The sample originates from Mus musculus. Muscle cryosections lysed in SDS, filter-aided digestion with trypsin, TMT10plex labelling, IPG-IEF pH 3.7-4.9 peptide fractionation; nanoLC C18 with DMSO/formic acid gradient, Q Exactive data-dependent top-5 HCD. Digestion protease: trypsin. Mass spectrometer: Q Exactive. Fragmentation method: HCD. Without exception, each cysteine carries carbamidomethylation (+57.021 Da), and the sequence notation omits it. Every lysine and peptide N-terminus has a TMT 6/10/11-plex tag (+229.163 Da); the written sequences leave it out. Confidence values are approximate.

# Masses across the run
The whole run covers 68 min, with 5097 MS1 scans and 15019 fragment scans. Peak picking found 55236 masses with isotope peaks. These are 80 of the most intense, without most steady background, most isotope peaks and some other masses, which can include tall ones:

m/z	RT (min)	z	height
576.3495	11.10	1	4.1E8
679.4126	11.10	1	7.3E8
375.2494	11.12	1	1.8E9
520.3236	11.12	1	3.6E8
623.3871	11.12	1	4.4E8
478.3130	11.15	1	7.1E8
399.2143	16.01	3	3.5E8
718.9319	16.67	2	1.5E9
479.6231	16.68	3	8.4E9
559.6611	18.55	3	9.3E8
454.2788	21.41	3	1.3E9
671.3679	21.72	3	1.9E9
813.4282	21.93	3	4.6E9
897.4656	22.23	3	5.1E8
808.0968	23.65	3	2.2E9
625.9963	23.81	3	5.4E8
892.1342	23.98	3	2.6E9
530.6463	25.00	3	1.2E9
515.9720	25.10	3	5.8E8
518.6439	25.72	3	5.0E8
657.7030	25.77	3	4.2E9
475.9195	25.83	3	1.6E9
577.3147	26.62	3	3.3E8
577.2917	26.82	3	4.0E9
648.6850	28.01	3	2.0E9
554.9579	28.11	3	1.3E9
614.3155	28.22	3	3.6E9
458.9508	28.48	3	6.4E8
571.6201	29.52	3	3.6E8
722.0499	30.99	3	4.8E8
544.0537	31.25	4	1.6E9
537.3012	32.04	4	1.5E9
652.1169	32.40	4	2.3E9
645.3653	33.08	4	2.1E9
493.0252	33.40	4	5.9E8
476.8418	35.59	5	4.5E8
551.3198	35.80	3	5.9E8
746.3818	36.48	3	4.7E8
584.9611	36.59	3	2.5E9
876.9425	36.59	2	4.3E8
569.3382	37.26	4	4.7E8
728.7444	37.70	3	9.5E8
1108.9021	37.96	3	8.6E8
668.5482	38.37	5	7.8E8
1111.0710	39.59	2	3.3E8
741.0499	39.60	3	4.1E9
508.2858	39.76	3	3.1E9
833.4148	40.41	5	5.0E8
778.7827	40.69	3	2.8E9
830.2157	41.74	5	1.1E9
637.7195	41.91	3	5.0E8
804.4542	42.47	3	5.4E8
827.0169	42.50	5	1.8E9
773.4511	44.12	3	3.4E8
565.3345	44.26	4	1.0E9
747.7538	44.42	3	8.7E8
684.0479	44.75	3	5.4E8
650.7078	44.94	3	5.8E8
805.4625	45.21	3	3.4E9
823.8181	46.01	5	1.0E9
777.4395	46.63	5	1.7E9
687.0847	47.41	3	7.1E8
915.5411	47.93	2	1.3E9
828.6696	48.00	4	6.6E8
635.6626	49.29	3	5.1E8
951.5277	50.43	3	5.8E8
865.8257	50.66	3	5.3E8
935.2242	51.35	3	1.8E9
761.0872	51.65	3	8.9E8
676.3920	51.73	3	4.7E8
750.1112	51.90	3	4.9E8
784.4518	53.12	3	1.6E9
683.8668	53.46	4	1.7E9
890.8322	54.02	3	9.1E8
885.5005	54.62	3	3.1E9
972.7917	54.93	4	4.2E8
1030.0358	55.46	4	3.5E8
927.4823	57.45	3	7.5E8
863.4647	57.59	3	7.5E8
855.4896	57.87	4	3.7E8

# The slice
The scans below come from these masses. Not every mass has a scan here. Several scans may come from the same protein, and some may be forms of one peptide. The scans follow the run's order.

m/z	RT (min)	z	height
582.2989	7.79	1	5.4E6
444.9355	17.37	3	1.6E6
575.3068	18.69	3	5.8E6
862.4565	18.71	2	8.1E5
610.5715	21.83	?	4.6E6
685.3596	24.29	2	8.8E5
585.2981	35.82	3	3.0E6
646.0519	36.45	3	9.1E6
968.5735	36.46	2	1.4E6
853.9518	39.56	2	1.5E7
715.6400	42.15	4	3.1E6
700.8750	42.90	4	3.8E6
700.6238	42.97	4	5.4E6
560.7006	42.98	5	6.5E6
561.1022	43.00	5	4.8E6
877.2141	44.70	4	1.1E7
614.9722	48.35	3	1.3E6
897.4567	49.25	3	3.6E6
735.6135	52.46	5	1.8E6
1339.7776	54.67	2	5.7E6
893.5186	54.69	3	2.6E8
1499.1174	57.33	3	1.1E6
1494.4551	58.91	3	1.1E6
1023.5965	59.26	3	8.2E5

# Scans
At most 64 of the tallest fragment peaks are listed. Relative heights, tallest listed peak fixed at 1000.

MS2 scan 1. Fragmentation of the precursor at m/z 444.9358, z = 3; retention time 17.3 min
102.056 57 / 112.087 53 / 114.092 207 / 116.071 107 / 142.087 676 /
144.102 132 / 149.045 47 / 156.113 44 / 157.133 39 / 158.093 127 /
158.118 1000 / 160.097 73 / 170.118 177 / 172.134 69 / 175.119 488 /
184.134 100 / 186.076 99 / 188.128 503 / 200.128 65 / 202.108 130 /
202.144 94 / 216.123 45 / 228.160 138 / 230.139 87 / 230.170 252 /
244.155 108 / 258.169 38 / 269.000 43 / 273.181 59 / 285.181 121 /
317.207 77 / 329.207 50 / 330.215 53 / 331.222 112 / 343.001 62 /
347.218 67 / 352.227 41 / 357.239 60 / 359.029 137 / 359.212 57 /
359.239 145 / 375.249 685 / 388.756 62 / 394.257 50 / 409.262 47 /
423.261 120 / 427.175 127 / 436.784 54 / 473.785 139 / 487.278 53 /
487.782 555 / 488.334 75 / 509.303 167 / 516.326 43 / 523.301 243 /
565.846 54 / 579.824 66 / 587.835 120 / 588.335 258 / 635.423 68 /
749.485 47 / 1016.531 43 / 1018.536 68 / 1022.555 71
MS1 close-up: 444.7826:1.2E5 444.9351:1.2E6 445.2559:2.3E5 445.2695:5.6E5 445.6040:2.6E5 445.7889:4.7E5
Peak annotations: 102.056: imm(E); 112.087: imm(R-NH3); 158.093: y1-NH3; 175.119: y1; 230.170: whole tag; 359.212: b1; 359.239: y3; 423.261: b3 2+; 487.782: b4 2+; 523.301: b5 2+
Best match: EKEEAIR
Confidence in the match: fairly high, 90%
Close rivals: none close

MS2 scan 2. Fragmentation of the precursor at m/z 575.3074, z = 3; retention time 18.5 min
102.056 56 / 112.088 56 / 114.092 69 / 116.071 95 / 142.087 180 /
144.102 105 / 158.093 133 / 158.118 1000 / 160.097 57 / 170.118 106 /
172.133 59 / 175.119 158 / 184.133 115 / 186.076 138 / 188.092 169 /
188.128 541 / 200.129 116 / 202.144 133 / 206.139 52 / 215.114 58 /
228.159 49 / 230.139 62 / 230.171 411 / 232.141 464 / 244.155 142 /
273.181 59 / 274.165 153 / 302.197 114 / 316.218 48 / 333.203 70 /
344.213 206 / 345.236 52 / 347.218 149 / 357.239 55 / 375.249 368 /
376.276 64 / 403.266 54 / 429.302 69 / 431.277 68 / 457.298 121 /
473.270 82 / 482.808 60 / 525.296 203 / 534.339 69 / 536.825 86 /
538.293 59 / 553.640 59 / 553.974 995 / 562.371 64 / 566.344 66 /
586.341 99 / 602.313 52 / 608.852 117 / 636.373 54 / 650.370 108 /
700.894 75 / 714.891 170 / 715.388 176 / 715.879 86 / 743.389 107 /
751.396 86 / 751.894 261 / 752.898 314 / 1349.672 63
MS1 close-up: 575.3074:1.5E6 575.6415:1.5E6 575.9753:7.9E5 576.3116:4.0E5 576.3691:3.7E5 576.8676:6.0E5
Peak annotations: 102.056: imm(E); 112.088: imm(R-NH3); 158.093: y1-NH3; 175.119: y1; 215.114: y2-NH3; 230.171: whole tag; 232.141: y2; 316.218: a1; 344.213: b1; 429.302: a2; 457.298: b2; 536.825: b5 2+; 553.974: precursor-CH4SO 3+; 586.341: b3; 608.852: b7 2+; 715.388: b4
Best match: NIEEKSGM[Oxidation]EGR
Confidence in the match: high, 99%
Close rivals: none close

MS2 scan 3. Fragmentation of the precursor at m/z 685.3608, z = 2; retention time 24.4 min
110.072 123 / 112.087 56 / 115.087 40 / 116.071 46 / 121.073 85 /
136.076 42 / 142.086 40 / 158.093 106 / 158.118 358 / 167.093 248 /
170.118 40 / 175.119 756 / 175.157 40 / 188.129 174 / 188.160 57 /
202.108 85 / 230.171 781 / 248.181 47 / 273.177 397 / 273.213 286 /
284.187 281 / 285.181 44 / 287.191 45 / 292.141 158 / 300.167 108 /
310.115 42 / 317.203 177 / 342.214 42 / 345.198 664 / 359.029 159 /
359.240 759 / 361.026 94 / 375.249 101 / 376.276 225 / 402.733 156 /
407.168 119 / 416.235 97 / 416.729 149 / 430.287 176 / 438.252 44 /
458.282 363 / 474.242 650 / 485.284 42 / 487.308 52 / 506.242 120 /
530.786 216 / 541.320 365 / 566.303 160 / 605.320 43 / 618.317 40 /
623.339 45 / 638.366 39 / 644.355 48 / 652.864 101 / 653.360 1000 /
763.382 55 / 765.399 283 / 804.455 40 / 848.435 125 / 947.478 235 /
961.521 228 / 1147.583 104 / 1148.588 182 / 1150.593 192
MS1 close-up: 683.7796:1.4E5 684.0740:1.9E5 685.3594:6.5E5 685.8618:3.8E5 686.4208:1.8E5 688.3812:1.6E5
Peak annotations: no assignments
Best match: no reliable match

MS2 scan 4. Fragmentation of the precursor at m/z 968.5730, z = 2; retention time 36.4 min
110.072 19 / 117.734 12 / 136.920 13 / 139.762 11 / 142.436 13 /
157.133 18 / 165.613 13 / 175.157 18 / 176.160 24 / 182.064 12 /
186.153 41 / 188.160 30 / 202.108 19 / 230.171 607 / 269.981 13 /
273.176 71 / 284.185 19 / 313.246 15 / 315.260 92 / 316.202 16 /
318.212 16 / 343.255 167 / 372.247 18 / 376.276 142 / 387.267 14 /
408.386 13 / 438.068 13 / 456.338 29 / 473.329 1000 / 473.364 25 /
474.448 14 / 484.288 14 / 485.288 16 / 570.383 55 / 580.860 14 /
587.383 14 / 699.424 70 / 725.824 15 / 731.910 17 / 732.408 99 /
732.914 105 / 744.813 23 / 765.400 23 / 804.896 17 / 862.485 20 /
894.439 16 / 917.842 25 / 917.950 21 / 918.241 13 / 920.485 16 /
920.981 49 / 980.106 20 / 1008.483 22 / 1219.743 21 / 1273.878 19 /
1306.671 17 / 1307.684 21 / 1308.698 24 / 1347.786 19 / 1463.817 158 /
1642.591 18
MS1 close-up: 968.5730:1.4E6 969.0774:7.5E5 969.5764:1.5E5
Peak annotations: 230.171: whole tag; 315.260: a1; 343.255: b1; 376.276: y1; 456.338: b2; 473.329: y2; 570.383: b3; 699.424: b4; 732.408: b8 2+; 732.914: b8 2+ M+1; 765.400: internal YKED; 862.485: b5; 1219.743: b6; 1463.817: b8
Best match: LINEYKEDPK
Confidence in the match: high, 99%
Close rivals: none close

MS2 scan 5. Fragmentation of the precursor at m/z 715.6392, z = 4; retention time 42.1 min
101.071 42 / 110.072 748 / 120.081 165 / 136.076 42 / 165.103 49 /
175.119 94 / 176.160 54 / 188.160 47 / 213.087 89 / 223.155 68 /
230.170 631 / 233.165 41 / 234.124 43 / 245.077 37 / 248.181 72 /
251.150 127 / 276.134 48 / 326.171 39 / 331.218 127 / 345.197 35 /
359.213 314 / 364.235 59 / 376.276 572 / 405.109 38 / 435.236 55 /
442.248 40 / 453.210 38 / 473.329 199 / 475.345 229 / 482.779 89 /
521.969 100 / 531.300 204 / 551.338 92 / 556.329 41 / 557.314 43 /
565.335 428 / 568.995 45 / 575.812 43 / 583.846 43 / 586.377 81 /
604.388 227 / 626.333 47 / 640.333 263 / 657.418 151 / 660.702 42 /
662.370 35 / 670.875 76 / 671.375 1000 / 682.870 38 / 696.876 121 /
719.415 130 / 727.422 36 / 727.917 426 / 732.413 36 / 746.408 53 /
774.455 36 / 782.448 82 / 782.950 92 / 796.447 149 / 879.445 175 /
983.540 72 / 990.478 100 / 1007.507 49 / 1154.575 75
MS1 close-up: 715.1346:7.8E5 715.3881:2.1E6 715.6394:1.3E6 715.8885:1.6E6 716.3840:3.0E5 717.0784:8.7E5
Peak annotations: 101.071: imm(Q); 110.072: imm(H); 120.081: imm(F); 213.087: internal PD; 223.155: internal LH-CO; 230.170: whole tag; 245.077: internal DE; 251.150: internal LH; 276.134: internal FQ; 326.171: internal PDL; 331.218: a1; 359.213: b1; 364.235: internal LHL; 376.276: y1; 405.109: internal CDE; 475.345: y2; 531.300: b10 3+; 556.329: b6-H2O 2+; 557.314: b3; 565.335: b6 2+; 568.995: b11 3+; 586.377: y3-H2O; 604.388: y3; 660.702: b13 3+; 662.370: b8-H2O 2+; 671.375: b8 2+; 719.415: y4; 727.917: b9 2+; 796.447: b10 2+; 879.445: y5; 990.478: y6-NH3; 1007.507: y6; 1154.575: y7
Best match: EPTQSKPDLHLFQCDEVK as its M+1 isotope
Confidence in the match: high, 99%
Close rivals: none close

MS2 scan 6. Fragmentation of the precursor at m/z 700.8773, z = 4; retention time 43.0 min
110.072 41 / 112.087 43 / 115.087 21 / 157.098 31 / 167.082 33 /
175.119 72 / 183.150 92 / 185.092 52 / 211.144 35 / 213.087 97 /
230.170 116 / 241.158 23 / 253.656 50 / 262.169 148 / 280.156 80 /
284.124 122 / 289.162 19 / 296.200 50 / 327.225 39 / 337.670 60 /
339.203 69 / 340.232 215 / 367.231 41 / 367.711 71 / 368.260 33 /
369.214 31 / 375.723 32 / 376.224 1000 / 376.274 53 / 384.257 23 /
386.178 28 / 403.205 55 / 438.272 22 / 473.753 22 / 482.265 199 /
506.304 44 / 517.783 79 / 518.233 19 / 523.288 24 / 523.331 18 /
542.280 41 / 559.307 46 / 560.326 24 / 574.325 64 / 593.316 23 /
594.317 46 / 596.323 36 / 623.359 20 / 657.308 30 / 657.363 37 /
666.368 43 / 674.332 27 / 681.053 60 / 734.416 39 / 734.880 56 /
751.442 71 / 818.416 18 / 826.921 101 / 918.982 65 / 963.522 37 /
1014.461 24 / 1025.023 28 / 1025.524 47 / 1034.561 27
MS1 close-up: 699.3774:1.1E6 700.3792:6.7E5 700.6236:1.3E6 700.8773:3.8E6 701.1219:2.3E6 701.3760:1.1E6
Peak annotations: 110.072: imm(H); 112.087: imm(R-NH3); 157.098: internal PS-CO; 167.082: internal PS-H2O; 175.119: y1; 183.150: internal IP-CO; 185.092: internal PS; 211.144: internal IP; 213.087: internal DP; 230.170: whole tag; 253.656: b2-NH3 2+; 262.169: b2 2+; 280.156: y4 2+; 284.124: internal PDA; 289.162: y2; 337.670: y5 2+; 339.203: internal PIQ; 367.231: b1; 367.711: b4-NH3 2+; 369.214: internal AIPS; 376.224: b4 2+; 386.178: y3-NH3; 403.205: y3; 438.272: internal PIQV; 473.753: b6-NH3 2+; 482.265: b6 2+; 506.304: b2-NH3; 517.783: b7 2+; 523.288: internal PSPIQ; 523.331: b2; 542.280: y4-NH3; 559.307: y4; 574.325: b8 2+; 657.308: y5-NH3; 657.363: b10-H2O 2+; 666.368: b10 2+; 674.332: y5; 734.416: b4-NH3; 734.880: y12 2+; 751.442: b4; 818.416: y14-NH3 2+; 826.921: y14 2+; 918.982: y16 2+; 963.522: b6; 1014.461: y8-NH3; 1025.023: y18 2+; 1025.524: y18 2+ M+1; 1034.561: b7
Best match: HRIDPDAIPSPIQVIEDDRNNR as its M+1 isotope
Confidence in the match: high, 99%
Close rivals: none close

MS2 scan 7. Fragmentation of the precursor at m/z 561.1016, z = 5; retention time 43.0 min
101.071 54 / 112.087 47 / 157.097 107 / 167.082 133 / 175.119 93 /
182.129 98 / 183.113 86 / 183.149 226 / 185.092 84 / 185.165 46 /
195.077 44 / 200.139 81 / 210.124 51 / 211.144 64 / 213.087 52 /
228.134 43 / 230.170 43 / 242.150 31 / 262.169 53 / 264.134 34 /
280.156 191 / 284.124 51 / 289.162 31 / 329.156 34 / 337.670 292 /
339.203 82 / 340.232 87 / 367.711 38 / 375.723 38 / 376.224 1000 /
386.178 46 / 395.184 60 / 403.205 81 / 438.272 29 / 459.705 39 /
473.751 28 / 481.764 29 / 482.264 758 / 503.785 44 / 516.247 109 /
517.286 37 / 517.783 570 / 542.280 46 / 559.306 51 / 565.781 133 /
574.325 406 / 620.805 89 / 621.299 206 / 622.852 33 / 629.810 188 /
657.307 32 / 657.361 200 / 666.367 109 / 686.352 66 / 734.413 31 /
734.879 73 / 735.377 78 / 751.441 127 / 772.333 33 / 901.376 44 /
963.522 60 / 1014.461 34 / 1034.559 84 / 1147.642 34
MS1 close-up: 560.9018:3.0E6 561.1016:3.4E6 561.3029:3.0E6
Peak annotations: 101.071: imm(Q); 112.087: imm(R-NH3); 157.097: internal PS-CO; 167.082: internal PS-H2O; 175.119: y1; 183.149: internal IP-CO; 185.092: internal PS; 200.139: internal QV-CO; 211.144: internal IP; 213.087: internal DP; 228.134: internal QV; 230.170: whole tag; 242.150: internal IQ; 262.169: b2 2+; 280.156: y4 2+; 284.124: internal PDA; 289.162: y2; 329.156: y5-NH3 2+; 337.670: y5 2+; 339.203: internal PIQ; 367.711: b4-NH3 2+; 376.224: b4 2+; 386.178: y3-NH3; 395.184: y6 2+; 403.205: y3; 438.272: internal PIQV; 459.705: y7 2+; 473.751: b6-NH3 2+; 482.264: b6 2+; 516.247: y8 2+; 517.783: b7 2+; 542.280: y4-NH3; 559.306: y4; 565.781: y9 2+; 574.325: b8 2+; 620.805: y10-H2O 2+; 621.299: y10-NH3 2+; 622.852: b9 2+; 629.810: y10 2+; 657.307: y5-NH3; 657.361: b10-H2O 2+; 666.367: b10 2+; 686.352: y11 2+; 734.413: b4-NH3; 734.879: y12 2+; 735.377: y12 2+ M+1; 751.441: b4; 772.333: y6-NH3; 901.376: y7-NH3; 963.522: b6; 1014.461: y8-NH3; 1034.559: b7; 1147.642: b8
Best match: HRIDPDAIPSPIQVIEDDRNNR as its M+2 isotope
Confidence in the match: high, 99%
Close rivals: none close

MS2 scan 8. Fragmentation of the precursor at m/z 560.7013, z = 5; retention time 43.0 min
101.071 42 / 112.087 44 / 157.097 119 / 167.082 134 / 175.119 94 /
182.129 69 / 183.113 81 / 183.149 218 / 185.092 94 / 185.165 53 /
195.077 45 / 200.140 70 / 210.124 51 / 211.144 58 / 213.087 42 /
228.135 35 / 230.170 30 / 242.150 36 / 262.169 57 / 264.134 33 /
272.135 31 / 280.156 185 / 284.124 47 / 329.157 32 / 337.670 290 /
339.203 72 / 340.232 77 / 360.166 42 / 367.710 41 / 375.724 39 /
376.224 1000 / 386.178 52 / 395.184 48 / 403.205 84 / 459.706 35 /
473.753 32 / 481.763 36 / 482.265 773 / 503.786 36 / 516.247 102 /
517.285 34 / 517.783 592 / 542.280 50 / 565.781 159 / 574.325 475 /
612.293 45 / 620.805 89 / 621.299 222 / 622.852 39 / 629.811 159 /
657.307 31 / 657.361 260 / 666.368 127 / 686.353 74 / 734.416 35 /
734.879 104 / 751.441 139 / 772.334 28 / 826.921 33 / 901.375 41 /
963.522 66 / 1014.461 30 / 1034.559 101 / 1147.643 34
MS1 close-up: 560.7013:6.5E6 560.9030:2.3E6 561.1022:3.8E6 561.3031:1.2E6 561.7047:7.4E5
Peak annotations: 101.071: imm(Q); 112.087: imm(R-NH3); 157.097: internal PS-CO; 167.082: internal PS-H2O; 175.119: y1; 183.149: internal IP-CO; 185.092: internal PS; 200.140: internal QV-CO; 211.144: internal IP; 213.087: internal DP; 228.135: internal QV; 230.170: whole tag; 242.150: internal IQ; 262.169: b2 2+; 272.135: y2-NH3; 280.156: y4 2+; 284.124: internal PDA; 329.157: y5-NH3 2+; 337.670: y5 2+; 339.203: internal PIQ; 367.710: b4-NH3 2+; 376.224: b4 2+; 386.178: y3-NH3; 395.184: y6 2+; 403.205: y3; 459.706: y7 2+; 473.753: b6-NH3 2+; 482.265: b6 2+; 516.247: y8 2+; 517.783: b7 2+; 542.280: y4-NH3; 565.781: y9 2+; 574.325: b8 2+; 620.805: y10-H2O 2+; 621.299: y10-NH3 2+; 622.852: b9 2+; 629.811: y10 2+; 657.307: y5-NH3; 657.361: b10-H2O 2+; 666.368: b10 2+; 686.353: y11 2+; 734.416: b4-NH3; 734.879: y12 2+; 751.441: b4; 772.334: y6-NH3; 826.921: y14 2+; 901.375: y7-NH3; 963.522: b6; 1014.461: y8-NH3; 1034.559: b7; 1147.643: b8
Best match: HRIDPDAIPSPIQVIEDDRNNR
Confidence in the match: high, 99%
Close rivals: none close

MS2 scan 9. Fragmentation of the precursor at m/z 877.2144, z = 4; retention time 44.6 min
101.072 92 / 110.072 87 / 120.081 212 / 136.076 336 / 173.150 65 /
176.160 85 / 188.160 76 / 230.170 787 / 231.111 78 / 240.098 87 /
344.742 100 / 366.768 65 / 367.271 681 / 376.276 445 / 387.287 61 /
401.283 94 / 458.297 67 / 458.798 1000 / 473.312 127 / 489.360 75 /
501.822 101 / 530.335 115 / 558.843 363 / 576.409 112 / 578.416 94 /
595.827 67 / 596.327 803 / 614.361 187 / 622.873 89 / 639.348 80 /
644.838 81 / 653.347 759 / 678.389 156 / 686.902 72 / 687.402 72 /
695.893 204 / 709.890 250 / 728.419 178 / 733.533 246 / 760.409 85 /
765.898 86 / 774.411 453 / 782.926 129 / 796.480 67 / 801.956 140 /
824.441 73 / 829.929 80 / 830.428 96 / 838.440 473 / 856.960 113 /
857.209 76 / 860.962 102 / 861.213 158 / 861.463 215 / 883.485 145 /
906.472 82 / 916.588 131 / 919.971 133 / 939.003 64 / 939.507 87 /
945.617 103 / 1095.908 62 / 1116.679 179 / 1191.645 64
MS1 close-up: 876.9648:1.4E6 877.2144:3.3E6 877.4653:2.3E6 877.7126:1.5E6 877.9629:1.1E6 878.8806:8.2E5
Peak annotations: 101.072: imm(Q); 120.081: imm(F); 136.076: imm(Y); 230.170: whole tag; 344.742: b2 2+; 367.271: y2 2+; 376.276: y1; 401.283: b3 2+; 458.798: b4 2+; 473.312: y4 2+; 501.822: y5 2+; 530.335: y6 2+; 558.843: y7 2+; 596.327: b6 2+; 614.361: y8-NH3 2+; 622.873: y8 2+; 644.838: b7-NH3 2+; 653.347: b7 2+; 678.389: y9-NH3 2+; 686.902: y9 2+; 687.402: y9 2+ M+1; 709.890: b8 2+; 733.533: y2; 765.898: b9-NH3 2+; 774.411: b9 2+; 829.929: b10-NH3 2+; 830.428: b10-NH3 2+ M+1; 838.440: b10 2+; 860.962: precursor-CH4SO 4+; 861.213: precursor-CH4SO 4+ M+1; 861.463: precursor-CH4SO 4+ M+2; 906.472: y12-H2O 2+; 916.588: b4; 919.971: b11 2+; 945.617: y4; 1116.679: y7; 1191.645: b6
Best match: TKIDCDNLEQYFM[Oxidation]QQGGGPDKK as its M+1 isotope
Confidence in the match: high, 99%
Close rivals: none close

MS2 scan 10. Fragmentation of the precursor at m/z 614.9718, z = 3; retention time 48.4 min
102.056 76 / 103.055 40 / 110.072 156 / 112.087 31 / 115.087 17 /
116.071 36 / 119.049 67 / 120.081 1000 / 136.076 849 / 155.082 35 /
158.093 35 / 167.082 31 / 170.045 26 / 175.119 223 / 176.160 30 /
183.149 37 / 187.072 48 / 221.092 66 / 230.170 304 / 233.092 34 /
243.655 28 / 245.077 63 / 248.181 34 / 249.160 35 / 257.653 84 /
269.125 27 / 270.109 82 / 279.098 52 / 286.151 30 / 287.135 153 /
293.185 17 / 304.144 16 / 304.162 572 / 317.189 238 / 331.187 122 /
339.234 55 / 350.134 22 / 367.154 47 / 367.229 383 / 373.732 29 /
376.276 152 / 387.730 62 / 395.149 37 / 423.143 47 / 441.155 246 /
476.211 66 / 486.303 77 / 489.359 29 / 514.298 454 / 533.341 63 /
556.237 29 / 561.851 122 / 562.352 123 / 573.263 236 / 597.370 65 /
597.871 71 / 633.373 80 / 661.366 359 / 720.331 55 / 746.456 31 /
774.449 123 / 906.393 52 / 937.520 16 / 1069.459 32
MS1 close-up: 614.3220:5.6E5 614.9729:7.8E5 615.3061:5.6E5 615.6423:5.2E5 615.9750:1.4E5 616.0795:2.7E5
Peak annotations: 102.056: imm(E); 110.072: imm(H); 112.087: imm(R-NH3); 120.081: imm(F); 136.076: imm(Y); 155.082: internal PG; 158.093: y1-NH3; 175.119: y1; 187.072: internal GE; 221.092: internal YG; 230.170: whole tag; 245.077: internal DE; 257.653: b2 2+; 270.109: internal PGD; 286.151: y2-H2O; 287.135: y5 2+; 304.162: y2; 331.187: b3 2+; 339.234: a1; 350.134: internal YGE; 367.229: b1; 387.730: b4 2+; 476.211: y4; 486.303: a2; 514.298: b2; 556.237: y5-NH3; 573.263: y5; 633.373: a3; 661.366: b3; 720.331: y6; 746.456: a4; 774.449: b4; 906.393: y8; 937.520: b5; 1069.459: y9
Best match: HFFLYGEFPGDER
Confidence in the match: high, 99%
Close rivals: none close

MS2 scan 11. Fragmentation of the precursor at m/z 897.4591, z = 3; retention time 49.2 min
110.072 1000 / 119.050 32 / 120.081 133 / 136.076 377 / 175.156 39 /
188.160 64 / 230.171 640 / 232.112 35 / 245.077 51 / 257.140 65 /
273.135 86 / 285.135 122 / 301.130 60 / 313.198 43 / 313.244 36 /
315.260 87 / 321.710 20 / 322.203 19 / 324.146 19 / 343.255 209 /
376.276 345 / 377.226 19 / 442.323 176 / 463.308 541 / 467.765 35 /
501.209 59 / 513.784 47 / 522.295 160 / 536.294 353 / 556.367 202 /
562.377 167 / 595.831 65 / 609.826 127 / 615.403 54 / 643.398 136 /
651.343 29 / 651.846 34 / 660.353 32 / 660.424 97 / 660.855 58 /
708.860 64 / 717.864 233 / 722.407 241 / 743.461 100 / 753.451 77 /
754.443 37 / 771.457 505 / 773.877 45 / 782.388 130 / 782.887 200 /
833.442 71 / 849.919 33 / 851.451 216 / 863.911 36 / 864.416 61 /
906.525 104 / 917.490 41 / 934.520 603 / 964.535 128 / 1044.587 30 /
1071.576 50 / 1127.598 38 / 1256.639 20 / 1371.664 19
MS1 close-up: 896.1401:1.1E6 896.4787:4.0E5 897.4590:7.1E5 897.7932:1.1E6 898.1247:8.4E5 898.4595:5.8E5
Peak annotations: 110.072: imm(H); 120.081: imm(F); 136.076: imm(Y); 230.171: whole tag; 245.077: internal DE; 257.140: internal HF-CO; 273.135: internal YH-CO; 285.135: internal HF; 301.130: internal YH; 315.260: a1; 343.255: b1; 376.276: y1; 442.323: b2; 463.308: y2; 501.209: internal HFTD; 536.294: b7 2+; 556.367: b3; 562.377: y3; 609.826: b8 2+; 615.403: a4; 643.398: b4; 651.343: b9-H2O 2+; 651.846: b9-H2O 2+ M+1; 660.353: b9 2+; 708.860: b10-H2O 2+; 717.864: b10 2+; 722.407: y4; 743.461: a5; 753.451: b5-H2O; 771.457: b5; 773.877: b11-NH3 2+; 782.388: b11 2+; 782.887: b11 2+ M+1; 833.442: y5-H2O; 851.451: y5; 863.911: b12 2+; 864.416: b12 2+ M+1; 906.525: a6; 917.490: b6-NH3; 934.520: b6; 964.535: y6; 1071.576: b7; 1127.598: y7; 1256.639: y8; 1371.664: y9
Best match: LVNSQYHFTDEYLECVSK
Confidence in the match: high, 99%
Close rivals: none close

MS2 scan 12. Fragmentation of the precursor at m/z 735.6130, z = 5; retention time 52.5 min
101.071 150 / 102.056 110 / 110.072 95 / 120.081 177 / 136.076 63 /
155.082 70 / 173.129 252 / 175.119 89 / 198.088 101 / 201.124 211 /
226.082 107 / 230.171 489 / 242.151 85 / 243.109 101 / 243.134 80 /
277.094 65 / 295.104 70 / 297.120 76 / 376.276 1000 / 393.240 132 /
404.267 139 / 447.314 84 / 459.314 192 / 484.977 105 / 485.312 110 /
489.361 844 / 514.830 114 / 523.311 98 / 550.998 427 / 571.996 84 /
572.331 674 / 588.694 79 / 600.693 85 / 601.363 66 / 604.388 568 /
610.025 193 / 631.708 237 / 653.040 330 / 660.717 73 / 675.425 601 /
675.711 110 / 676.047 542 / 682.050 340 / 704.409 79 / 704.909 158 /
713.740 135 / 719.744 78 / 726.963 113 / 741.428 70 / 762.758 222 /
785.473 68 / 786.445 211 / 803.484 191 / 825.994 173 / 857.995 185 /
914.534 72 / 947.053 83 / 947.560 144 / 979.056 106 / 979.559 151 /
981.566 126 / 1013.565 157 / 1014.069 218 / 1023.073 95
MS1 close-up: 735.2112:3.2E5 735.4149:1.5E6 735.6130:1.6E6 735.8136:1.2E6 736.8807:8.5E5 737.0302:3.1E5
Peak annotations: 101.071: imm(Q); 102.056: imm(E); 110.072: imm(H); 173.129: internal SL-CO; 201.124: internal SL; 230.171: whole tag; 242.151: internal LQ; 243.109: internal NQ; 243.134: internal EL; 376.276: y1; 393.240: y5-H2O 2+; 404.267: b4 3+; 484.977: b6 3+; 485.312: b6 3+ M+1; 489.361: y2; 572.331: b8 3+; 604.388: y3; 610.025: b9 3+; 653.040: b10 3+; 675.425: y4; 682.050: b11 3+; 719.744: b12 3+; 726.963: b6 2+; 762.758: b13 3+; 785.473: y5-H2O; 786.445: b14 3+; 803.484: y5; 857.995: b8 2+; 914.534: b9 2+; 979.056: b10 2+; 979.559: b10 2+ M+1; 1013.565: b11-H2O 2+; 1014.069: b11-NH3 2+
Best match: KKHELEM[Oxidation]DLESLEAANQSLQADLK as its M+1 isotope
Confidence in the match: fairly high, 95%
Close rivals: none close

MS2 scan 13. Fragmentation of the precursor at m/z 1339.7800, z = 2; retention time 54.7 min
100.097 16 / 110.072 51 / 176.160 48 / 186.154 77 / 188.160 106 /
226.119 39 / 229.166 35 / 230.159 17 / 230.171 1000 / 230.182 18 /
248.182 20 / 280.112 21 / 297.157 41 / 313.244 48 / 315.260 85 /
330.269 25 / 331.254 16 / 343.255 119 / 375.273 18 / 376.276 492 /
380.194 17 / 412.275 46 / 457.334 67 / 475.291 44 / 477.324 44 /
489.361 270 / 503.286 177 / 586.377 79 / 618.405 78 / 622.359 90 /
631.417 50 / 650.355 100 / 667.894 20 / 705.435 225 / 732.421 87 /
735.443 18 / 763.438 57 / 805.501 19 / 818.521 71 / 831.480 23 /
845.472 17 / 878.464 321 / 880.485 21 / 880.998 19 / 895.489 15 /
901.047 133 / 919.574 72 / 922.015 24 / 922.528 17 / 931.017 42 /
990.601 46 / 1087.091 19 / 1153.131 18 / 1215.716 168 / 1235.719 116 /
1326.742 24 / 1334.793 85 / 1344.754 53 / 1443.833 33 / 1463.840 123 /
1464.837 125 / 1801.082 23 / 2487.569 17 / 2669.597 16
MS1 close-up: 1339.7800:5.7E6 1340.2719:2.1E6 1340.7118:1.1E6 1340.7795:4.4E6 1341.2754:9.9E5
Peak annotations: 226.119: internal PQ; 230.171: whole tag; 297.157: internal PQA; 315.260: a1; 343.255: b1; 376.276: y1; 457.334: internal KV; 475.291: a2; 489.361: y2; 503.286: b2; 586.377: internal LDK; 618.405: y3; 622.359: a3; 650.355: b3; 705.435: y4; 732.421: b8 2+; 735.443: a4; 763.438: b4; 818.521: y5; 878.464: b5; 901.047: y12 2+; 919.574: y6; 922.015: b12-H2O 2+; 931.017: b12 2+; 990.601: y7; 1087.091: b15-NH3 2+; 1215.716: y9; 1235.719: b6; 1326.742: y10-H2O; 1334.793: b7; 1344.754: y10; 1443.833: y11; 1463.840: b8; 1464.837: b8 M+1; 1801.082: y12
Best match: LCFLDKVEPQATISEIK
Confidence in the match: high, 99%
Close rivals: none close

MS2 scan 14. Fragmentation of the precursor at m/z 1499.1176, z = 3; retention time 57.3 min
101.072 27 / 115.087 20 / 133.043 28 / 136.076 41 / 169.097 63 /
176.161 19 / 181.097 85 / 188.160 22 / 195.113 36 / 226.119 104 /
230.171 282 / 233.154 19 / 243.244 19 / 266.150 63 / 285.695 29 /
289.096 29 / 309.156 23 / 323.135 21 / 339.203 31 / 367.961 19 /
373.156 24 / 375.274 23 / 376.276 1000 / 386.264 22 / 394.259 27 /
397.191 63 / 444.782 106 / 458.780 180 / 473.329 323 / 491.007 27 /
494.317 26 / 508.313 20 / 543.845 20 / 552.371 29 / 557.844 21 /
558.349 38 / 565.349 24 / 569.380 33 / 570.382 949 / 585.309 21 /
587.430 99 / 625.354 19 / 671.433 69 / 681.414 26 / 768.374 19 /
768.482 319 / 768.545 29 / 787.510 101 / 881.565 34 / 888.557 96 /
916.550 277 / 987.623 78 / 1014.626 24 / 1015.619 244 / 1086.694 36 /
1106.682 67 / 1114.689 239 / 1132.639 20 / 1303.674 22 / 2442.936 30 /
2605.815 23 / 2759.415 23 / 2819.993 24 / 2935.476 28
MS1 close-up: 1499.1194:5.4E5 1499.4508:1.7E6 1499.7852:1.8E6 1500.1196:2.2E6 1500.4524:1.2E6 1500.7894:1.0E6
Peak annotations: 101.072: imm(Q); 133.043: imm(C(cam)); 136.076: imm(Y); 169.097: internal PA; 195.113: internal PP; 226.119: internal PQ; 230.171: whole tag; 266.150: internal PPA; 285.695: y3 2+; 289.096: internal CQ; 339.203: internal PQL; 373.156: internal M[Oxidation]PQ; 376.276: y1; 394.259: b3 2+; 397.191: internal PPAM; 458.780: b4 2+; 473.329: y2; 508.313: b5 2+; 552.371: y3-H2O; 557.844: b6 2+; 570.382: y3; 587.430: b1; 671.433: y4; 681.414: b9-H2O 2+; 768.482: y5; 787.510: b3; 881.565: y6; 888.557: a4; 916.550: b4; 987.623: a5; 1015.619: b5; 1086.694: a6; 1106.682: y8; 1114.689: b6
Best match: KAEEVVPPAMYQFSQYVCQQTGLEM[Oxidation]PQLPTPPK
Confidence in the match: low, 50%
Close rivals: KAEEVVPPAM[Oxidation]YQFSQYVCQQTGLEMPQLPTPPK (low, 40%)
The doubt is over which residue is modified.

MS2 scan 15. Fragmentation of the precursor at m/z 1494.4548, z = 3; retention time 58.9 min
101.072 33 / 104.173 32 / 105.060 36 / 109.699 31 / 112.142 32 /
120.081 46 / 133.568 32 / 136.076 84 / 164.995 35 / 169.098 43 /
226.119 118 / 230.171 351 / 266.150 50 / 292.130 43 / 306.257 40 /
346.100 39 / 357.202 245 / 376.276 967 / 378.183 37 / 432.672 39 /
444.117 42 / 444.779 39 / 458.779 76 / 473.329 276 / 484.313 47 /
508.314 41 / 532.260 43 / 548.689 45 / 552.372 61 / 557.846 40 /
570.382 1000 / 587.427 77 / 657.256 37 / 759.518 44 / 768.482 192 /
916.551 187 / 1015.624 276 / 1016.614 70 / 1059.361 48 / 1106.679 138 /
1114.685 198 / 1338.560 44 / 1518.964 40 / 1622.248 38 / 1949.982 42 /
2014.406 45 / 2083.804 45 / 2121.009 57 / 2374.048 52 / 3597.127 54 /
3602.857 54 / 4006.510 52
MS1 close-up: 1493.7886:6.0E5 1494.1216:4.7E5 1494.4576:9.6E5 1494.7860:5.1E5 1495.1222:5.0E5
Peak annotations: 101.072: imm(Q); 120.081: imm(F); 136.076: imm(Y); 169.098: internal PA; 226.119: internal PQ; 230.171: whole tag; 266.150: internal PPA; 292.130: internal YQ; 376.276: y1; 458.779: b4 2+; 473.329: y2; 508.314: b5 2+; 552.372: y3-H2O; 557.846: b6 2+; 570.382: y3; 587.427: b1; 759.518: a3; 768.482: y5; 916.551: b4; 1015.624: b5; 1106.679: y8; 1114.685: b6
Best match: KAEEVVPPAMYQFSQYVCQQTGLEMPQLPTPPK as its M+2 isotope
Confidence in the match: fairly high, 85%
Close rivals: something else (very low, 15%)

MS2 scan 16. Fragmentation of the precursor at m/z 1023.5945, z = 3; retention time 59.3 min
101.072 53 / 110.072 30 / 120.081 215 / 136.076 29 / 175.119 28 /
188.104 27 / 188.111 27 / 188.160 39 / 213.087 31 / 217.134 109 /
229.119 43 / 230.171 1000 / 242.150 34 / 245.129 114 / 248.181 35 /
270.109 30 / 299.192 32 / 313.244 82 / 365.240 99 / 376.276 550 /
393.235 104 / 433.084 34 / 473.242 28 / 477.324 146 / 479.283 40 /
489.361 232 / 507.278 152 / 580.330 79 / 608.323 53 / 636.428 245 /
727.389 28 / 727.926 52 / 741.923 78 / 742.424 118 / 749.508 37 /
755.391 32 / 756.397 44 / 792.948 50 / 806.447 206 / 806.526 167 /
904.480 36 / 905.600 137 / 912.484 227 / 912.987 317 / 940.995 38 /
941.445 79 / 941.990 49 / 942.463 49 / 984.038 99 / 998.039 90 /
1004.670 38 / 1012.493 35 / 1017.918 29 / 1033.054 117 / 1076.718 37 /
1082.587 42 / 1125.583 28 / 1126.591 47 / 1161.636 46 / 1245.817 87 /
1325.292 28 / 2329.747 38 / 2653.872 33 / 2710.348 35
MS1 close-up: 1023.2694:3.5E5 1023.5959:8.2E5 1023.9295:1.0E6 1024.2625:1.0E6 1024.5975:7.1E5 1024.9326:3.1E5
Peak annotations: 120.081: imm(F); 136.076: imm(Y); 213.087: internal PD; 230.171: whole tag; 242.150: internal GIA; 270.109: internal PDG; 365.240: a1; 376.276: y1; 393.235: b1; 479.283: a2; 489.361: y2; 507.278: b2; 580.330: a3; 608.323: b3; 636.428: y3; 741.923: b9 2+; 742.424: b9 2+ M+1; 749.508: y4; 755.391: b4; 806.447: b10 2+; 806.526: y5; 905.600: y6; 912.484: b12 2+; 912.987: b12 2+ M+1; 940.995: b13 2+; 941.445: b6; 1004.670: y7; 1012.493: b7; 1017.918: precursor-NH3 3+; 1033.054: b15 2+; 1082.587: b16 2+; 1125.583: b8; 1245.817: y10
Best match: YNTFGEALKQ[Deamidated]PDGIAVVGIFLK
Confidence in the match: high, 99%
Close rivals: none close

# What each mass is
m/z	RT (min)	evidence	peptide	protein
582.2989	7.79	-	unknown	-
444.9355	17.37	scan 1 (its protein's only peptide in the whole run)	EKEEAIR	Eps15l1 (rests on one peptide)
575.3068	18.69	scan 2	NIEEKSGM[Oxidation]EGR	Tnni2
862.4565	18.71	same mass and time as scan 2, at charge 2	NIEEKSGM[Oxidation]EGR	Tnni2
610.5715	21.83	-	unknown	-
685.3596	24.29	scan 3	unknown	-
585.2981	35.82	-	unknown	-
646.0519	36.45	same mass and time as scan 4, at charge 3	LINEYKEDPK	Ecpas
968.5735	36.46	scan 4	LINEYKEDPK	Ecpas
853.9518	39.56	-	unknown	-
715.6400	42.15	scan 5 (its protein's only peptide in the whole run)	EPTQSKPDLHLFQCDEVK as its M+1 isotope	Eps8 (rests on one peptide)
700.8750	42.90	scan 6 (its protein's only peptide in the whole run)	HRIDPDAIPSPIQVIEDDRNNR as its M+1 isotope	Sec24c (rests on one peptide)
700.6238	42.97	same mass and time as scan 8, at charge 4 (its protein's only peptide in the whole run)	HRIDPDAIPSPIQVIEDDRNNR	Sec24c (rests on one peptide)
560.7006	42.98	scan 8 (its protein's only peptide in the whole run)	HRIDPDAIPSPIQVIEDDRNNR	Sec24c (rests on one peptide)
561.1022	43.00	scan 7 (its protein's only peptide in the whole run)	HRIDPDAIPSPIQVIEDDRNNR as its M+2 isotope	Sec24c (rests on one peptide)
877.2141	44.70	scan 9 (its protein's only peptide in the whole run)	TKIDCDNLEQYFM[Oxidation]QQGGGPDKK as its M+1 isotope	Ddx1 (rests on one peptide)
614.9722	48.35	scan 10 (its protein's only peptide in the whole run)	HFFLYGEFPGDER	Xrcc1 (rests on one peptide)
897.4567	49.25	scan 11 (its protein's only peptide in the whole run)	LVNSQYHFTDEYLECVSK	Gpc4 (rests on one peptide)
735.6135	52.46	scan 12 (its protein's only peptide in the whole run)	KKHELEM[Oxidation]DLESLEAANQSLQADLK as its M+1 isotope	Myo18a (rests on one peptide)
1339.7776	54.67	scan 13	LCFLDKVEPQATISEIK	Tecr
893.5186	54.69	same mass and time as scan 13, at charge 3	LCFLDKVEPQATISEIK	Tecr
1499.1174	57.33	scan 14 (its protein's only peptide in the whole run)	KAEEVVPPAMYQFSQYVCQQTGLEM[Oxidation]PQLPTPPK (site uncertain)	Micos13 (rests on one peptide)
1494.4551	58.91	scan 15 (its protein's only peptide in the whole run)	KAEEVVPPAMYQFSQYVCQQTGLEMPQLPTPPK as its M+2 isotope	Micos13 (rests on one peptide)
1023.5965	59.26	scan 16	YNTFGEALKQ[Deamidated]PDGIAVVGIFLK	Ca3